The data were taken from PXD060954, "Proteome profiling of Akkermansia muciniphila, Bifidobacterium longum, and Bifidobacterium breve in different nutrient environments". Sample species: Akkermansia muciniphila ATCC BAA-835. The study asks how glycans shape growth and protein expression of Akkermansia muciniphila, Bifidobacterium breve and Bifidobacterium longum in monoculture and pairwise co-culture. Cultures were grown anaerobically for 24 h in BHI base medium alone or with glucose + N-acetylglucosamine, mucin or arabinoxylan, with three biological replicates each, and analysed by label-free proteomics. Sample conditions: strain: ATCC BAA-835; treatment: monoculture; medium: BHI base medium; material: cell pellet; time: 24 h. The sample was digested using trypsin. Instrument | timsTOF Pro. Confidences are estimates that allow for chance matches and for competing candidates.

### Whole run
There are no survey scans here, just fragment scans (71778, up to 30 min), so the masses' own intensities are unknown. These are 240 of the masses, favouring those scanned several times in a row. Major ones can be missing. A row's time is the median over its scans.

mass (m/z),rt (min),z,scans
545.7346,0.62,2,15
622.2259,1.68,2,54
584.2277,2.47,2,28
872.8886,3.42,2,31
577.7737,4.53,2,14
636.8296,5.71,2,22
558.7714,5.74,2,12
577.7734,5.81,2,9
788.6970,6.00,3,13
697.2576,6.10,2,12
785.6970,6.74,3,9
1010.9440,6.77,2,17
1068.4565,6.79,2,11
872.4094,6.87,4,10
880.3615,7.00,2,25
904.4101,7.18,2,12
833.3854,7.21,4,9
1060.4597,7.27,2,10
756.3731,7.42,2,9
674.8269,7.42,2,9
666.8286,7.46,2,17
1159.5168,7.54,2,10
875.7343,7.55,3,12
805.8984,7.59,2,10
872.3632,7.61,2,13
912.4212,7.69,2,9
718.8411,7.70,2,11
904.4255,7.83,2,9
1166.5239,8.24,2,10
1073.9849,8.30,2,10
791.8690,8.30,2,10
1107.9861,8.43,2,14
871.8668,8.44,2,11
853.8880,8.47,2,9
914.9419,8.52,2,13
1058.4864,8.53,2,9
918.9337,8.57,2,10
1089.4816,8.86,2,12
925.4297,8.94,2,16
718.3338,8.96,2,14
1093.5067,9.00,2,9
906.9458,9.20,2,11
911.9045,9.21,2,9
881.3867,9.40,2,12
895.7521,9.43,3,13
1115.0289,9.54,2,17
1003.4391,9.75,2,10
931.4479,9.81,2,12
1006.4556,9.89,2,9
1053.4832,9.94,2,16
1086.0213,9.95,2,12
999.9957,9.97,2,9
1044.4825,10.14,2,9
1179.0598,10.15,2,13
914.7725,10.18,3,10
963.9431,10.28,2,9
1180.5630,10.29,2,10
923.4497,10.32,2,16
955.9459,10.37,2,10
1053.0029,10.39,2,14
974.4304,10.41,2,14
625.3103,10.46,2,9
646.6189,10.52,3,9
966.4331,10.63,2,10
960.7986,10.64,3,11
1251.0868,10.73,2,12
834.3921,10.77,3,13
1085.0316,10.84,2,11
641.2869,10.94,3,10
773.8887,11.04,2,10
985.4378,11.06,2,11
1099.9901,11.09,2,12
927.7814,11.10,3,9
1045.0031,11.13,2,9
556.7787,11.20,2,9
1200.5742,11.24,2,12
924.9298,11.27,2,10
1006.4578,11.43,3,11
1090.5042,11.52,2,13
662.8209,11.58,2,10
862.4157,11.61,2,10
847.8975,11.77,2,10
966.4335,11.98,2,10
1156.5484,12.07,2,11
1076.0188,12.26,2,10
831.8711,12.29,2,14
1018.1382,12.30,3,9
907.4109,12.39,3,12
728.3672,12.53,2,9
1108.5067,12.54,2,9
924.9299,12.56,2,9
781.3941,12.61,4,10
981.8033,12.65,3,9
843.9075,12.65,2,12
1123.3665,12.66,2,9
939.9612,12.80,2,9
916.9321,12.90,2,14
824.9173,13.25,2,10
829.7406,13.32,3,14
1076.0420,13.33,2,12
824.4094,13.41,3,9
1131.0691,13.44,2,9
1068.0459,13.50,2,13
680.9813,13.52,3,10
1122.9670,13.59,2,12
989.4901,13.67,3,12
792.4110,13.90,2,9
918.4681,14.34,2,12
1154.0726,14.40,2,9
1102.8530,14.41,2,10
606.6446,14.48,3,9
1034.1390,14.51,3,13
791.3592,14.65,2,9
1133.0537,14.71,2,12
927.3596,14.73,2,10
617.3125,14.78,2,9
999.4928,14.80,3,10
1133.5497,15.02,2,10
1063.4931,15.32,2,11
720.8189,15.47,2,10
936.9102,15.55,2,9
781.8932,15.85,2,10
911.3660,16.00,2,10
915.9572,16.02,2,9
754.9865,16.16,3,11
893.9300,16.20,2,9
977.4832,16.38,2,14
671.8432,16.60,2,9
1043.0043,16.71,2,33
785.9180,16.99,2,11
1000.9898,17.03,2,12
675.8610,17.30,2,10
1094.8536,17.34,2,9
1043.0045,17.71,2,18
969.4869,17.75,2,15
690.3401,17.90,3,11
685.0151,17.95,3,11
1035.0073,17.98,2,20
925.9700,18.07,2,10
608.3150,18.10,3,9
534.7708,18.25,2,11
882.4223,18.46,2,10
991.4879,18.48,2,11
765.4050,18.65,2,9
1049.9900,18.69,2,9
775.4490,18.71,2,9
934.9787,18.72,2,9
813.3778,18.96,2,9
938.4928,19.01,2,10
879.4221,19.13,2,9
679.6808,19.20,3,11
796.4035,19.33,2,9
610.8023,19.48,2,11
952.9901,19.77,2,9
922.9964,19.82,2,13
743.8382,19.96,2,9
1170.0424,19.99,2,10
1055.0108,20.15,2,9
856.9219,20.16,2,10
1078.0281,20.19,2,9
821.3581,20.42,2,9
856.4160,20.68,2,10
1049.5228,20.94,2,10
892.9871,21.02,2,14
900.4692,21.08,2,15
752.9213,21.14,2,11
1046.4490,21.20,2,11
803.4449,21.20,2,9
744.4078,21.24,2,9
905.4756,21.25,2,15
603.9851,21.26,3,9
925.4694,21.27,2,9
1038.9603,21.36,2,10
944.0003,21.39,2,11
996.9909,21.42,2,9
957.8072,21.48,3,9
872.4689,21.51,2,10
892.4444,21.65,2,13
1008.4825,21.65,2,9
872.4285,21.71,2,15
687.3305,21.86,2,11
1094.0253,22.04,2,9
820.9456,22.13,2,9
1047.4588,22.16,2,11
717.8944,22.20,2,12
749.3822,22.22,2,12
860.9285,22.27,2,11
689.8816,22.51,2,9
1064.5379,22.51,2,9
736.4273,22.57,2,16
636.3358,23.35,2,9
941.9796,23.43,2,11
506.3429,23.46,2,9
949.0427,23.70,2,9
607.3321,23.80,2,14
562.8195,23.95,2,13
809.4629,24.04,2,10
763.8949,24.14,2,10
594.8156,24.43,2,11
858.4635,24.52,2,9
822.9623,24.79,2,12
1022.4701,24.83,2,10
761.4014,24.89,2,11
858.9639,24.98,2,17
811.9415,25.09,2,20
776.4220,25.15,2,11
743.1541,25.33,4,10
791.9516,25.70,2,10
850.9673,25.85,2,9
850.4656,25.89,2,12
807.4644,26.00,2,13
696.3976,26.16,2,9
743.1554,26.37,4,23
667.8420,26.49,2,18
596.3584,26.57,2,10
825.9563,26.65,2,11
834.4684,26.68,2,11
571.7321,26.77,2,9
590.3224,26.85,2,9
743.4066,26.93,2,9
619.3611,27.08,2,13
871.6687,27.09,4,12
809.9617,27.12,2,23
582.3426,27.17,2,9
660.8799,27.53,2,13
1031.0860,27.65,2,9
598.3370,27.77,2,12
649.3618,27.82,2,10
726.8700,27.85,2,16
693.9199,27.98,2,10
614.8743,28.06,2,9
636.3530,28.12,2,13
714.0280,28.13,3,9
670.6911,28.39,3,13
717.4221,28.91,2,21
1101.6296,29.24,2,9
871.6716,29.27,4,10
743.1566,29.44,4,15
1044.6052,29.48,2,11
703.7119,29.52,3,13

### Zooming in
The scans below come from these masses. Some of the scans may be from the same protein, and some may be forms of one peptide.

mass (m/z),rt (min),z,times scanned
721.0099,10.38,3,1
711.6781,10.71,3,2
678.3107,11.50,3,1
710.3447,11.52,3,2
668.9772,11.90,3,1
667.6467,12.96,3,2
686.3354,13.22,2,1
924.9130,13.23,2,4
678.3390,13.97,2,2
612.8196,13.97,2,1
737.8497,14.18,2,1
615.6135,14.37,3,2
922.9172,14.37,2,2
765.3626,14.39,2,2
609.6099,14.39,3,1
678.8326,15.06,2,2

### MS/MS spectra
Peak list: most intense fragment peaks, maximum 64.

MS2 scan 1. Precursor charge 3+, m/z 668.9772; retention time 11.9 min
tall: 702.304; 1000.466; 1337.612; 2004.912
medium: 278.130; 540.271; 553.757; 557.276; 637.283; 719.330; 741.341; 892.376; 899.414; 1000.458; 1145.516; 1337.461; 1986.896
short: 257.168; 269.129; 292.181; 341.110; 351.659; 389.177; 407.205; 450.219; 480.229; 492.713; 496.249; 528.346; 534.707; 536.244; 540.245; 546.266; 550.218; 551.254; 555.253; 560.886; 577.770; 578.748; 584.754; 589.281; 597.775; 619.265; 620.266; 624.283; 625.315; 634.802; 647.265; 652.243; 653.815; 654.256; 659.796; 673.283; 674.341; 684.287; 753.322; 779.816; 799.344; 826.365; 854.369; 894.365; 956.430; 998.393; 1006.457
Candidates: {"RGEETEW(+3.99)ITSADDHNIK": 0.40}
Protein: YbjN domain-containing protein (Amuc_1940, B2UNN7), if the peptide is right
Peaks accounted for: 2004.91: parent, 1000.47: y9, 702.30: b6, 899.41: y8, 892.38: b7, 553.76: b9(2+), 557.28: y10(2+), 278.13: b5-H2O(2+), 741.34: y6, 555.25: b5-H2O, 351.66: b6(2+), 684.29: b6-H2O, 624.28: b11-NH3(2+), 450.22: y8(2+)

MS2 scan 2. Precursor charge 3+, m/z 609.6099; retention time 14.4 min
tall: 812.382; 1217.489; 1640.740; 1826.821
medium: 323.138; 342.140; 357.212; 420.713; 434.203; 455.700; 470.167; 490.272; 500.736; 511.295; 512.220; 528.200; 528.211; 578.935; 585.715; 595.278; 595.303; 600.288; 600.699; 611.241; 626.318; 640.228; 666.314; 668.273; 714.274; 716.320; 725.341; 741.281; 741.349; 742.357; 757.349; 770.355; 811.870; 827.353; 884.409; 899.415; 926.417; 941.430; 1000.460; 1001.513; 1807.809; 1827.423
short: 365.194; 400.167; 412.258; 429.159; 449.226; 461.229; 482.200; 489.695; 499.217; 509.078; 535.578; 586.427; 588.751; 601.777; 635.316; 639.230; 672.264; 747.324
Candidates: {"GEET(-18.01)EWITSADDHNIK": 0.40, "GE(-18.01)ETEWITSADDHNIK": 0.20, "GEE(-18.01)TEWITSADDHNIK": 0.15, "GEETE(-18.01)WITSADDHNIK": 0.15}
The fragments leave the site open.
Protein: YbjN domain-containing protein (Amuc_1940, B2UNN7)
Peaks accounted for (best match): 812.38: y7, 1640.74: y14, 500.74: y9(2+), 714.27: b6, 899.42: y8, 511.30: y4, 741.35: y6, 1000.46: y9, 827.35: b7, 357.21: y3-NH3, 811.87: y14-H2O(2+), 626.32: y5, 365.19: HNI internal

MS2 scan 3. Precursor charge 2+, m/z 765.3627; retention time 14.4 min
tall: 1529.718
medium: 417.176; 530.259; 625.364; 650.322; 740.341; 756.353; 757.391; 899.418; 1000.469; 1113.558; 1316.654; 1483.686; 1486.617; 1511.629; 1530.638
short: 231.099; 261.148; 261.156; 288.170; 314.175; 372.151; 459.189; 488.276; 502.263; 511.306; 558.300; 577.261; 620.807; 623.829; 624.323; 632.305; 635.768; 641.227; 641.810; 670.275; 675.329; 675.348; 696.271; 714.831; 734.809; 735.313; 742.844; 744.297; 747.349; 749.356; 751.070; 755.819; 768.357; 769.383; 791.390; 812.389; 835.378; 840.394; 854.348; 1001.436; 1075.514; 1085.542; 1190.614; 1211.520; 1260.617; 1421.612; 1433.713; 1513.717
Candidates: {"TEWITSADDHNIK": 0.99}
Protein: YbjN domain-containing protein (Amuc_1940, B2UNN7)
Peaks accounted for: 1529.72: parent, 650.32: y11(2+), 417.18: b3, 1000.47: y9, 530.26: b4, 899.42: y8, 756.35: parent-H2O(2+), 1113.56: y10, 502.26: a4, 812.39: y7, 231.10: b2, 635.77: b11(2+), 641.81: y11-NH3(2+), 1001.44: b9-H2O, 714.83: y12(2+), 511.31: y4

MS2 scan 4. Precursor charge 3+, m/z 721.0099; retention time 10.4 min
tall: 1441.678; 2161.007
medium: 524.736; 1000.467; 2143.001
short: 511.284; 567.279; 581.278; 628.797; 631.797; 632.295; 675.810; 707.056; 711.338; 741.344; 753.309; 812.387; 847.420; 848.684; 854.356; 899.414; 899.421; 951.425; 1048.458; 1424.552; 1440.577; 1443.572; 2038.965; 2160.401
Candidates: not identified

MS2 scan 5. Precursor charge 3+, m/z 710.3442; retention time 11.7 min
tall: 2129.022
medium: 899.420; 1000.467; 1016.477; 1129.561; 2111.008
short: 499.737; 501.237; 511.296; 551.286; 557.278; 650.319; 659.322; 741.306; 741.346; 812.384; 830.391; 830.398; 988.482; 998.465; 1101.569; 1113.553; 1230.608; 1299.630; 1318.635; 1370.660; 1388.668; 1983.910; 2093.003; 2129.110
Against scan 3, the neutral mass is about 599.30 Da heavier. Shared peaks include scan 3's y4, y7, y8, y9, y10 and y11(2+). Moved by the same mass: that scan's b2 to 830.40 (b7 here), b3 to 1016.48 (b8 here), b4 to 1129.56 (b9 here).
Candidates: {"KRGEETEWITSADDHNIK": 0.90}
Protein: YbjN domain-containing protein (Amuc_1940, B2UNN7)
Peaks accounted for: 2129.02: parent, 1016.48: b8, 1129.56: b9, 1000.47: y9, 899.42: y8, 1230.61: b10, 830.40: b7, 1101.57: a9, 988.48: a8, 1299.63: y11, 812.38: y7, 741.35: y6, 499.74: b8-H2O(2+), 557.28: y10(2+), 650.32: y11(2+), 511.30: y4, 1983.91: y17-NH3, 1370.66: b12-H2O, 1113.55: y10, 659.32: b11(2+), 1388.67: b12, 998.47: b8-H2O

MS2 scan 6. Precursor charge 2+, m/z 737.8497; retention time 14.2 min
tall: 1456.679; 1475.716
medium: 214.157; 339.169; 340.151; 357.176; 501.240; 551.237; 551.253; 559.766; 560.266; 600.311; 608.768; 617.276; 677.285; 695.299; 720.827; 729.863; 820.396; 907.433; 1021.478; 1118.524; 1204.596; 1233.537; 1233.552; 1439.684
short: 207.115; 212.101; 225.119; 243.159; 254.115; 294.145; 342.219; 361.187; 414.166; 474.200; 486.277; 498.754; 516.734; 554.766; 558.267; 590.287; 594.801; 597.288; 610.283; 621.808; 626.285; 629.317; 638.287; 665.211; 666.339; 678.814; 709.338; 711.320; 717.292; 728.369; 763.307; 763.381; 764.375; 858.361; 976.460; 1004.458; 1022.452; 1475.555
Candidates: {"QLDPNSGYVYYR": 0.99}
Protein: YbjN domain-containing protein (Amuc_1940, B2UNN7)
Peaks accounted for: 560.27: y9(2+) 13C, 559.77: y9(2+), 357.18: b3, 551.25: b5-NH3, 820.40: y6, 501.24: y3, 1233.55: y10, 600.31: y4, 1118.52: y9, 617.28: y10(2+), 214.16: a2, 907.43: y7, 608.77: y10-NH3(2+), 339.17: b3-H2O, 1021.48: y8, 695.30: b7-NH3, 340.15: b3-NH3, 858.36: b8-NH3, 763.38: y5, 1004.46: y8-NH3

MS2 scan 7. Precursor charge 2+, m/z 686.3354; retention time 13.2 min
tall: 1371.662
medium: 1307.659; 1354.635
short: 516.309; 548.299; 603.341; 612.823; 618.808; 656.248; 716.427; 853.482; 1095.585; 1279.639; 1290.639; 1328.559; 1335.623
Candidates: {"M(+15.99)ENQHLSLLDR": 0.90}
Protein: YbjN domain-containing protein (Amuc_1940, B2UNN7)
Peaks accounted for: 1371.66: parent, 603.34: y5, 716.43: y6, 1095.59: y9, 853.48: y7, 548.30: y9(2+), 516.31: y4, 612.82: y10(2+), 656.25: b5

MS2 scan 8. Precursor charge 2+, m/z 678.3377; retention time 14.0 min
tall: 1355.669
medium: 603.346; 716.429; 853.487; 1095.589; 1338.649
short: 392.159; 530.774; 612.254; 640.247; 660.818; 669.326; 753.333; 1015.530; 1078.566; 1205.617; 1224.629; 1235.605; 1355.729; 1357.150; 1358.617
Relative to scan 7, the neutral mass is about 16.00 Da lighter. Shared peaks include that scan's y5, y6, y7 and y9. Shifted by that mass: scan 7's b5 to 640.25.
Candidates: {"MENQHLSLLDR": 0.99}
Protein: YbjN domain-containing protein (Amuc_1940, B2UNN7)
Peaks accounted for: 1355.67: parent, 1095.59: y9, 716.43: y6, 603.35: y5, 853.49: y7, 1224.63: y10, 640.25: b5, 753.33: b6, 612.25: a5, 1078.57: y9-NH3

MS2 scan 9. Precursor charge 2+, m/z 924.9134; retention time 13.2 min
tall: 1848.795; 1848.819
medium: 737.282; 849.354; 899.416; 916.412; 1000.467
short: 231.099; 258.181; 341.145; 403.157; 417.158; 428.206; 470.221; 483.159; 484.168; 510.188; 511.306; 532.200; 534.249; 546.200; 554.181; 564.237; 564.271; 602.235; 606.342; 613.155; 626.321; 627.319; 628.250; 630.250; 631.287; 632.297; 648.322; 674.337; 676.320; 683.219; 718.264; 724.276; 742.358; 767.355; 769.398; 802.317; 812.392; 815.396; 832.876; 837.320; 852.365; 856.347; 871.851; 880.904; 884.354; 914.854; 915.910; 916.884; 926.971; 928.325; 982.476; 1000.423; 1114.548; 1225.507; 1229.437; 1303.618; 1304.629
Against scan 5, this peptide measures about 280.20 Da lighter. Recurring here: that scan's y7, y8 and y9. Moved by the same mass: that scan's b9 to 849.35 (b7 here).
Candidates: {"GEETEW(+3.99)ITSADDHNIK": 0.90}
Protein: YbjN domain-containing protein (Amuc_1940, B2UNN7)
Peaks accounted for: 1848.82: parent, 899.42: y8, 849.35: b7, 1000.47: y9, 1303.62: y11, 1304.63: y11 13C, 767.36: y13(2+), 812.39: y7, 915.91: parent-H2O(2+), 626.32: y5, 546.20: b5, 718.26: b6-H2O, 417.16: b4

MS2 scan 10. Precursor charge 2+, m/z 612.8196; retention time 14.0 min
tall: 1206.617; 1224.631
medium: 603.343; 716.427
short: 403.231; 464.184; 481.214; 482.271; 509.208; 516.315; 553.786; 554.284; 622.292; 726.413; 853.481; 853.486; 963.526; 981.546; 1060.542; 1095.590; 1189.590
Relative to scan 8, the neutral mass is about 131.04 Da lighter. Recurring here: scan 8's y5, y6, y7 and y9. Shifted by that mass: that scan's b5 to 509.21 (b4 here), b6 to 622.29 (b5 here).
Candidates: {"ENQHLSLLDR": 0.99}
Protein: YbjN domain-containing protein (Amuc_1940, B2UNN7)
Peaks accounted for: 1224.63: parent, 603.34: y5, 716.43: y6, 981.55: y8, 853.49: y7, 509.21: b4, 963.53: y8-H2O, 516.32: y4, 622.29: b5, 1095.59: y9, 482.27: y8-H2O(2+), 481.21: a4, 403.23: y3

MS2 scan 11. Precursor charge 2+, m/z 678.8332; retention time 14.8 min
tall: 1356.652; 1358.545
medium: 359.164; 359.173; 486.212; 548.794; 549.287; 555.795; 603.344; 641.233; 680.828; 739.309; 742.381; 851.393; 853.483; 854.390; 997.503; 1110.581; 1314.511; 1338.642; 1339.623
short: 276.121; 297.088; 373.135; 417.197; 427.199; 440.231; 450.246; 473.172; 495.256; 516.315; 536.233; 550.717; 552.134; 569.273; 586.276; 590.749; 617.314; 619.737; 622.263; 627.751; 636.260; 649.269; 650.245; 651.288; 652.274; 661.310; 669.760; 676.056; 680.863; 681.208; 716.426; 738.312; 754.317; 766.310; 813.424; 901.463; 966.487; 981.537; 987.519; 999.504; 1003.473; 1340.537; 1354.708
Relative to scan 8, the neutral mass is about 0.99 Da heavier. The peaks in common include scan 8's y5, y6 and y7. Moved by the same mass: that scan's b5 to 641.23, b6 to 754.32.
Candidates: {"MEN(+0.98)QHLSLLDR": 0.80}
Protein: YbjN domain-containing protein (Amuc_1940, B2UNN7), if the peptide is right
Peaks accounted for: 1356.65: parent, 603.34: y5, 853.48: y7, 641.23: b5, 548.79: y9(2+), 516.32: y4, 981.54: y8, 754.32: b6, 716.43: y6

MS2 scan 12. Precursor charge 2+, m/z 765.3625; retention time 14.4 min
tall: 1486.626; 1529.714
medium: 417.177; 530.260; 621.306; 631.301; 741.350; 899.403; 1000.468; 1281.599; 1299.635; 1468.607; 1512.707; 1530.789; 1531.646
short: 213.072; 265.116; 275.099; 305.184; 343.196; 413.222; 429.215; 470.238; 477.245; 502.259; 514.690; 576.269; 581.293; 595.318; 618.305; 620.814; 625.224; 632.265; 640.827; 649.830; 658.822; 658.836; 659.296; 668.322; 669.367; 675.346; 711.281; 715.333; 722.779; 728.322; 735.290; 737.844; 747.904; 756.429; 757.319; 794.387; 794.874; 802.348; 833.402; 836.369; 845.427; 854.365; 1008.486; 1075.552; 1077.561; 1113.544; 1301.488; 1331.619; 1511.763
The same precursor as scan 3 and at about the same time. Recurring here: that scan's b3, b4, y9 and y10.
Candidates: {"TEWITSADDHNIK": 0.75}
Protein: YbjN domain-containing protein (Amuc_1940, B2UNN7), if the peptide is right
Peaks accounted for: 1529.71: parent, 1299.64: y11, 417.18: b3, 741.35: y6, 530.26: b4, 1000.47: y9, 631.30: b5, 1113.54: y10, 794.39: y7-H2O, 429.22: EWI internal

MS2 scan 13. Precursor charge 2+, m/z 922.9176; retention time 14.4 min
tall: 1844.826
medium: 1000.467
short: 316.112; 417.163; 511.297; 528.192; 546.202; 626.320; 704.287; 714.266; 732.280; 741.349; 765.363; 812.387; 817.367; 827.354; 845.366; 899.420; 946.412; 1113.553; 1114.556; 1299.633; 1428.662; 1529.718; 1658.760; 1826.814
Compared with scan 9, the neutral mass is about 3.99 Da lighter. Shared peaks include that scan's b4, b5, y5, y7, y8 and y9. Moved by the same mass, divided by the ion's charge: that scan's b7 to 845.37, y11 to 1299.63, y13(2+) to 765.36.
Candidates: {"GEETEWITSADDHNIK": 0.99}
Protein: YbjN domain-containing protein (Amuc_1940, B2UNN7)
Peaks accounted for: 1844.83: parent, 1000.47: y9, 732.28: b6, 899.42: y8, 845.37: b7, 546.20: b5, 1529.72: y13, 528.19: b5-H2O, 1299.63: y11, 741.35: y6, 1114.56: y10 13C, 714.27: b6-H2O, 704.29: a6, 812.39: y7, 511.30: y4, 1658.76: y14, 626.32: y5, 1113.55: y10, 1428.66: y12, 417.16: b4, 765.36: y13(2+), 827.35: b7-H2O, 316.11: b3, 946.41: b8, 817.37: a7

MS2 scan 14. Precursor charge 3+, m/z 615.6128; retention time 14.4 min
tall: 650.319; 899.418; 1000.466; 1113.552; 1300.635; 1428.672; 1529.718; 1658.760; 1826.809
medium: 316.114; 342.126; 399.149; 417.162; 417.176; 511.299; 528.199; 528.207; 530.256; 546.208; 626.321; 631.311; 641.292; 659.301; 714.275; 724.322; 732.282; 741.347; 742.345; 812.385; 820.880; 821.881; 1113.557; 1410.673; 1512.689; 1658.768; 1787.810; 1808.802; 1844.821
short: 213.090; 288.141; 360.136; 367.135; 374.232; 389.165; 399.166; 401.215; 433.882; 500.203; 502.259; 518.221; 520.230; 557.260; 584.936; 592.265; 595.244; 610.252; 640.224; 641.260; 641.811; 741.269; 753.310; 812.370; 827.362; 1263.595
The same neutral mass as scan 13, at another charge and at about the same time. Recurring here: that scan's y6, y7, y8, y9, y10, y12, y13 and y14.
Candidates: {"GEETEWITSADDHNIK": 0.99}
Protein: YbjN domain-containing protein (Amuc_1940, B2UNN7)
Peaks accounted for: 1529.72: y13, 1000.47: y9, 1428.67: y12, 1113.55: y10, 899.42: y8, 650.32: y11(2+), 316.11: b3, 1844.82: parent, 820.88: y14-H2O(2+), 528.20: b5-H2O, 417.16: b4, 1787.81: y15, 546.21: b5, 1410.67: y12-H2O, 812.39: y7, 1658.77: y14, 511.30: y4, 342.13: EET-H2O internal, 417.18: TEW internal, 530.26: TEWI internal, 741.35: y6, 732.28: b6, 399.15: b4-H2O, 626.32: y5, 724.32: y6-NH3, 1512.69: y13-NH3, 714.28: b6-H2O, 374.23: y3, 401.22: WIT internal, 360.14: EET internal, 641.81: y11-NH3(2+), 389.17: a4, 367.14: DHN internal, 399.17: TEW-H2O internal, 827.36: b7-H2O

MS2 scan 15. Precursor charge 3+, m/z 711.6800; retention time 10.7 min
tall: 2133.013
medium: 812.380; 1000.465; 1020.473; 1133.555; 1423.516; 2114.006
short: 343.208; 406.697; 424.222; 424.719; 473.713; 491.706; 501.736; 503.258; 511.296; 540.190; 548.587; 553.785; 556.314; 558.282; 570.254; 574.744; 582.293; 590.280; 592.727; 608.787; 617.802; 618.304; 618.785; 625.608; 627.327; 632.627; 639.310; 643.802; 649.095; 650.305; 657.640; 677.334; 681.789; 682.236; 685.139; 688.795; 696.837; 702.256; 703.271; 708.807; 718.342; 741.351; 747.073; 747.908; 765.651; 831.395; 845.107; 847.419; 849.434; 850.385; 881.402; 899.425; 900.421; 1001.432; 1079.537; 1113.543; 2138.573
Candidates: {"KRGEETEW(+3.99)ITSADDHNIK": 0.35}
Protein: YbjN domain-containing protein (Amuc_1940, B2UNN7), if the peptide is right
Peaks accounted for: 2133.01: parent, 1000.47: y9, 1133.56: b9, 1020.47: b8, 812.38: y7, 741.35: y6, 501.74: b8-H2O(2+), 899.43: y8, 696.84: b12(2+), 511.30: y4, 582.29: b5-H2O, 558.28: b9-H2O(2+), 1113.54: y10, 881.40: y8-H2O, 617.80: b10(2+), 643.80: y11-NH3(2+), 406.70: y7(2+)

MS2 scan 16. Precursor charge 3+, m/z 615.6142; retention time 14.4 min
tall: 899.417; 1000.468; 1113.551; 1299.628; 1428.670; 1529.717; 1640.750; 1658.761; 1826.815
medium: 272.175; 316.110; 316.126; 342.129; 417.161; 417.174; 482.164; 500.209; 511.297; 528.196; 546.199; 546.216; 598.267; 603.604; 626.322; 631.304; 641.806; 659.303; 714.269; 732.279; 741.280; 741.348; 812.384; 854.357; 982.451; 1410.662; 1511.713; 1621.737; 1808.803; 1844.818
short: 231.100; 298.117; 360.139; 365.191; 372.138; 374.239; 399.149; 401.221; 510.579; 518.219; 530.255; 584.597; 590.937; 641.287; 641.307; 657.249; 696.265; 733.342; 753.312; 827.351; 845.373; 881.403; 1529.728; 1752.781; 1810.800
The same neutral mass as scan 13, at another charge and at about the same time. The peaks in common include that scan's y7, y8, y9, y10, y11, y12, y13 and y14.
Candidates: {"GEETEWITSADDHNIK": 0.99}
Protein: YbjN domain-containing protein (Amuc_1940, B2UNN7)
Peaks accounted for: 1658.76: y14, 1000.47: y9, 1299.63: y11, 1113.55: y10, 899.42: y8, 1640.75: y14-H2O, 1428.67: y12, 812.38: y7, 528.20: b5-H2O, 1410.66: y12-H2O, 741.35: y6, 1844.82: parent, 546.22: ETEW internal, 417.17: TEW internal, 342.13: EET-H2O internal, 1511.71: y13-H2O, 641.81: y11-NH3(2+), 316.11: b3, 511.30: y4, 546.20: b5, 714.27: b6-H2O, 417.16: b4, 982.45: y9-H2O, 316.13: EW internal, 732.28: b6, 626.32: y5, 482.16: DDHN internal, 530.26: TEWI internal, 399.15: b4-H2O, 1529.73: y13, 360.14: EET internal, 510.58: y13(3+), 641.31: y11-H2O(2+), 298.12: EW-H2O internal, 827.35: b7-H2O, 374.24: y3, 881.40: y8-H2O, 845.37: b7, 365.19: HNI internal

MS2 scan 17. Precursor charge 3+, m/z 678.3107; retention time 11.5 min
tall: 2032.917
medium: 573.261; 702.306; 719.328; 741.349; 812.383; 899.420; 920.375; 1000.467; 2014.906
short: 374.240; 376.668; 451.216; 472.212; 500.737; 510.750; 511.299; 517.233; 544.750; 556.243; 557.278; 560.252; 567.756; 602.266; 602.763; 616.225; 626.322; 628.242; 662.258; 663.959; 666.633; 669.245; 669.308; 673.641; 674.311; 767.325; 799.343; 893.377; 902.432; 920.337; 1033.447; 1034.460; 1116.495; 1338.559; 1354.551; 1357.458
Relative to scan 5, the neutral mass is about 96.10 Da lighter. Recurring here: that scan's y4, y6, y7, y8, y9 and y10(2+). Shifted by that mass: that scan's b8 to 920.38 (b7 here), b9 to 1033.45 (b8 here).
Candidates: {"RGEETEW(+31.99)ITSADDHNIK": 0.90}
Protein: YbjN domain-containing protein (Amuc_1940, B2UNN7)
Peaks accounted for: 2032.92: parent, 920.38: b7, 899.42: y8, 1000.47: y9, 702.31: b6, 812.38: y7, 573.26: b5, 741.35: y6, 500.74: y9(2+), 567.76: b9(2+), 517.23: b8(2+), 1116.50: b9-H2O, 472.21: b4, 556.24: b5-NH3, 602.76: b10-NH3(2+), 626.32: y5, 674.31: a6, 602.27: b10-H2O(2+), 1033.45: b8, 511.30: y4, 374.24: y3, 557.28: y10(2+)

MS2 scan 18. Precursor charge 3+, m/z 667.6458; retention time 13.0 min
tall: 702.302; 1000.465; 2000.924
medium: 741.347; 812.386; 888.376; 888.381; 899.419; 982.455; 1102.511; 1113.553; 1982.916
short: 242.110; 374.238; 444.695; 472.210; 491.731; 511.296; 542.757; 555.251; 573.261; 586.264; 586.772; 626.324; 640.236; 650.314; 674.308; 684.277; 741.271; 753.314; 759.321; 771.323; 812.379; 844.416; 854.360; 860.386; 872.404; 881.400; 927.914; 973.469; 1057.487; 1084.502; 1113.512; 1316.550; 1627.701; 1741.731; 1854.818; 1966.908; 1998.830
Against scan 17, the neutral mass is about 31.99 Da lighter. Shared peaks include scan 17's b6, y3, y4, y5, y6, y7, y8 and y9. Moved by the same mass: that scan's b7 to 888.38.
Candidates: {"RGEETEWITSADDHNIK": 0.99}
Protein: YbjN domain-containing protein (Amuc_1940, B2UNN7)
Peaks accounted for: 2000.92: parent, 1000.47: y9, 702.30: b6, 888.38: b7, 899.42: y8, 1102.51: b9, 812.39: y7, 741.35: y6, 1113.55: y10, 982.46: y9-H2O, 860.39: a7, 1084.50: b9-H2O, 573.26: b5, 511.30: y4, 626.32: y5, 444.70: b7(2+), 1854.82: b16, 674.31: a6, 542.76: b9-H2O(2+), 1741.73: b15, 555.25: b5-H2O, 374.24: y3, 881.40: y8-H2O, 472.21: b4, 650.31: y11(2+), 491.73: y9-H2O(2+), 927.91: b16(2+), 1627.70: b14

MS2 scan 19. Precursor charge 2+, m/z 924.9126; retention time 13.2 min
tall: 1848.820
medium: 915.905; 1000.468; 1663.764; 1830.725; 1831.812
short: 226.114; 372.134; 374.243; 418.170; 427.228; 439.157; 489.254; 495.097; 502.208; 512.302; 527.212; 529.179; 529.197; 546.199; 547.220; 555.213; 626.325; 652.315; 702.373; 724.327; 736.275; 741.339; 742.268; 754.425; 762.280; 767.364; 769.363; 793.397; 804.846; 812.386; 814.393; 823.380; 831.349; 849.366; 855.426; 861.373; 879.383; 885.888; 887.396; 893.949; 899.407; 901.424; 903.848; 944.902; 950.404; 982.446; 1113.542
The same precursor as scan 9 and at about the same time. Recurring here: that scan's b5, b7, y5, y7, y8, y9 and y13(2+).
Candidates: {"GEETEW(+3.99)ITSADDHNIK": 0.90}
Protein: YbjN domain-containing protein (Amuc_1940, B2UNN7)
Peaks accounted for: 1848.82: parent, 1000.47: y9, 915.91: parent-H2O(2+), 652.32: y11(2+), 899.41: y8, 831.35: b7-H2O, 546.20: b5, 741.34: y6, 812.39: y7, 950.40: b8, 767.36: y13(2+), 374.24: y3, 736.28: b6, 1113.54: y10, 887.40: y15-H2O(2+), 849.37: b7, 626.33: y5, 724.33: y6-NH3, 982.45: y9-H2O, 823.38: y14-NH3(2+), 439.16: ADDH internal

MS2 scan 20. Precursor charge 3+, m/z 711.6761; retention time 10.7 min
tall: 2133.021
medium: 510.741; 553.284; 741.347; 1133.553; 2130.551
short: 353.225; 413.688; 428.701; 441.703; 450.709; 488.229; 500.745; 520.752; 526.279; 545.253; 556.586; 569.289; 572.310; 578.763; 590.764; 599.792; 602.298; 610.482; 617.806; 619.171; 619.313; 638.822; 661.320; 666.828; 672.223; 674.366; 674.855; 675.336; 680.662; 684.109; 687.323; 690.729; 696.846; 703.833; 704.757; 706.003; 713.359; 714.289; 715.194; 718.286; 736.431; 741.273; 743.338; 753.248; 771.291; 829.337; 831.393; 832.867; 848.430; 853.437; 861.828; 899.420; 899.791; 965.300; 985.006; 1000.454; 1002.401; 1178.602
Candidates: {"KRGEETEW(+3.99)ITSADDHNIK": 0.35}
Protein: YbjN domain-containing protein (Amuc_1940, B2UNN7), if the peptide is right
Peaks accounted for: 2133.02: parent, 1133.55: b9, 510.74: b8(2+), 741.35: y6, 706.00: parent-NH3(3+), 1000.45: y9, 661.32: b11(2+), 500.75: y9(2+), 899.42: y8, 441.70: y8-NH3(2+), 617.81: b10(2+), 696.85: b12(2+)

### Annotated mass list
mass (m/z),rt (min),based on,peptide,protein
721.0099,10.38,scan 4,unassigned,-
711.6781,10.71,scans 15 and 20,KRGEETEW(+3.99)ITSADDHNIK (only a guess),"YbjN domain-containing protein (B2UNN7), if the peptide is right"
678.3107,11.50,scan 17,RGEETEW(+31.99)ITSADDHNIK,YbjN domain-containing protein (B2UNN7)
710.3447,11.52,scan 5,KRGEETEWITSADDHNIK,YbjN domain-containing protein (B2UNN7)
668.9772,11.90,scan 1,RGEETEW(+3.99)ITSADDHNIK (only a guess),"YbjN domain-containing protein (B2UNN7), if the peptide is right"
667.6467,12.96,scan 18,RGEETEWITSADDHNIK,YbjN domain-containing protein (B2UNN7)
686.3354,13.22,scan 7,M(+15.99)ENQHLSLLDR,YbjN domain-containing protein (B2UNN7)
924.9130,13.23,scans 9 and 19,GEETEW(+3.99)ITSADDHNIK,YbjN domain-containing protein (B2UNN7)
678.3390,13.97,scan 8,MENQHLSLLDR,YbjN domain-containing protein (B2UNN7)
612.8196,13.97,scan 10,ENQHLSLLDR,YbjN domain-containing protein (B2UNN7)
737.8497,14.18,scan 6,QLDPNSGYVYYR,YbjN domain-containing protein (B2UNN7)
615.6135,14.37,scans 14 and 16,GEETEWITSADDHNIK,YbjN domain-containing protein (B2UNN7)
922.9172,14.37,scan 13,GEETEWITSADDHNIK,YbjN domain-containing protein (B2UNN7)
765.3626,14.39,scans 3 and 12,TEWITSADDHNIK,YbjN domain-containing protein (B2UNN7)
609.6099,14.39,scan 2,GEET(-18.01)EWITSADDHNIK (site uncertain),YbjN domain-containing protein (B2UNN7)
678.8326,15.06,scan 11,MEN(+0.98)QHLSLLDR (uncertain),"YbjN domain-containing protein (B2UNN7), if the peptide is right"

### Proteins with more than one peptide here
- Scans 2, 3, 5, 6, 7, 8, 9, 10, 13, 14, 16, 17, 18 and 19: 7 peptides of YbjN domain-containing protein (Amuc_1940, B2UNN7). These scans cover residues 1-11, 18-35 and 97-108 of its 151 residues. Scans 1, 11, 12, 15 and 20 may belong here too.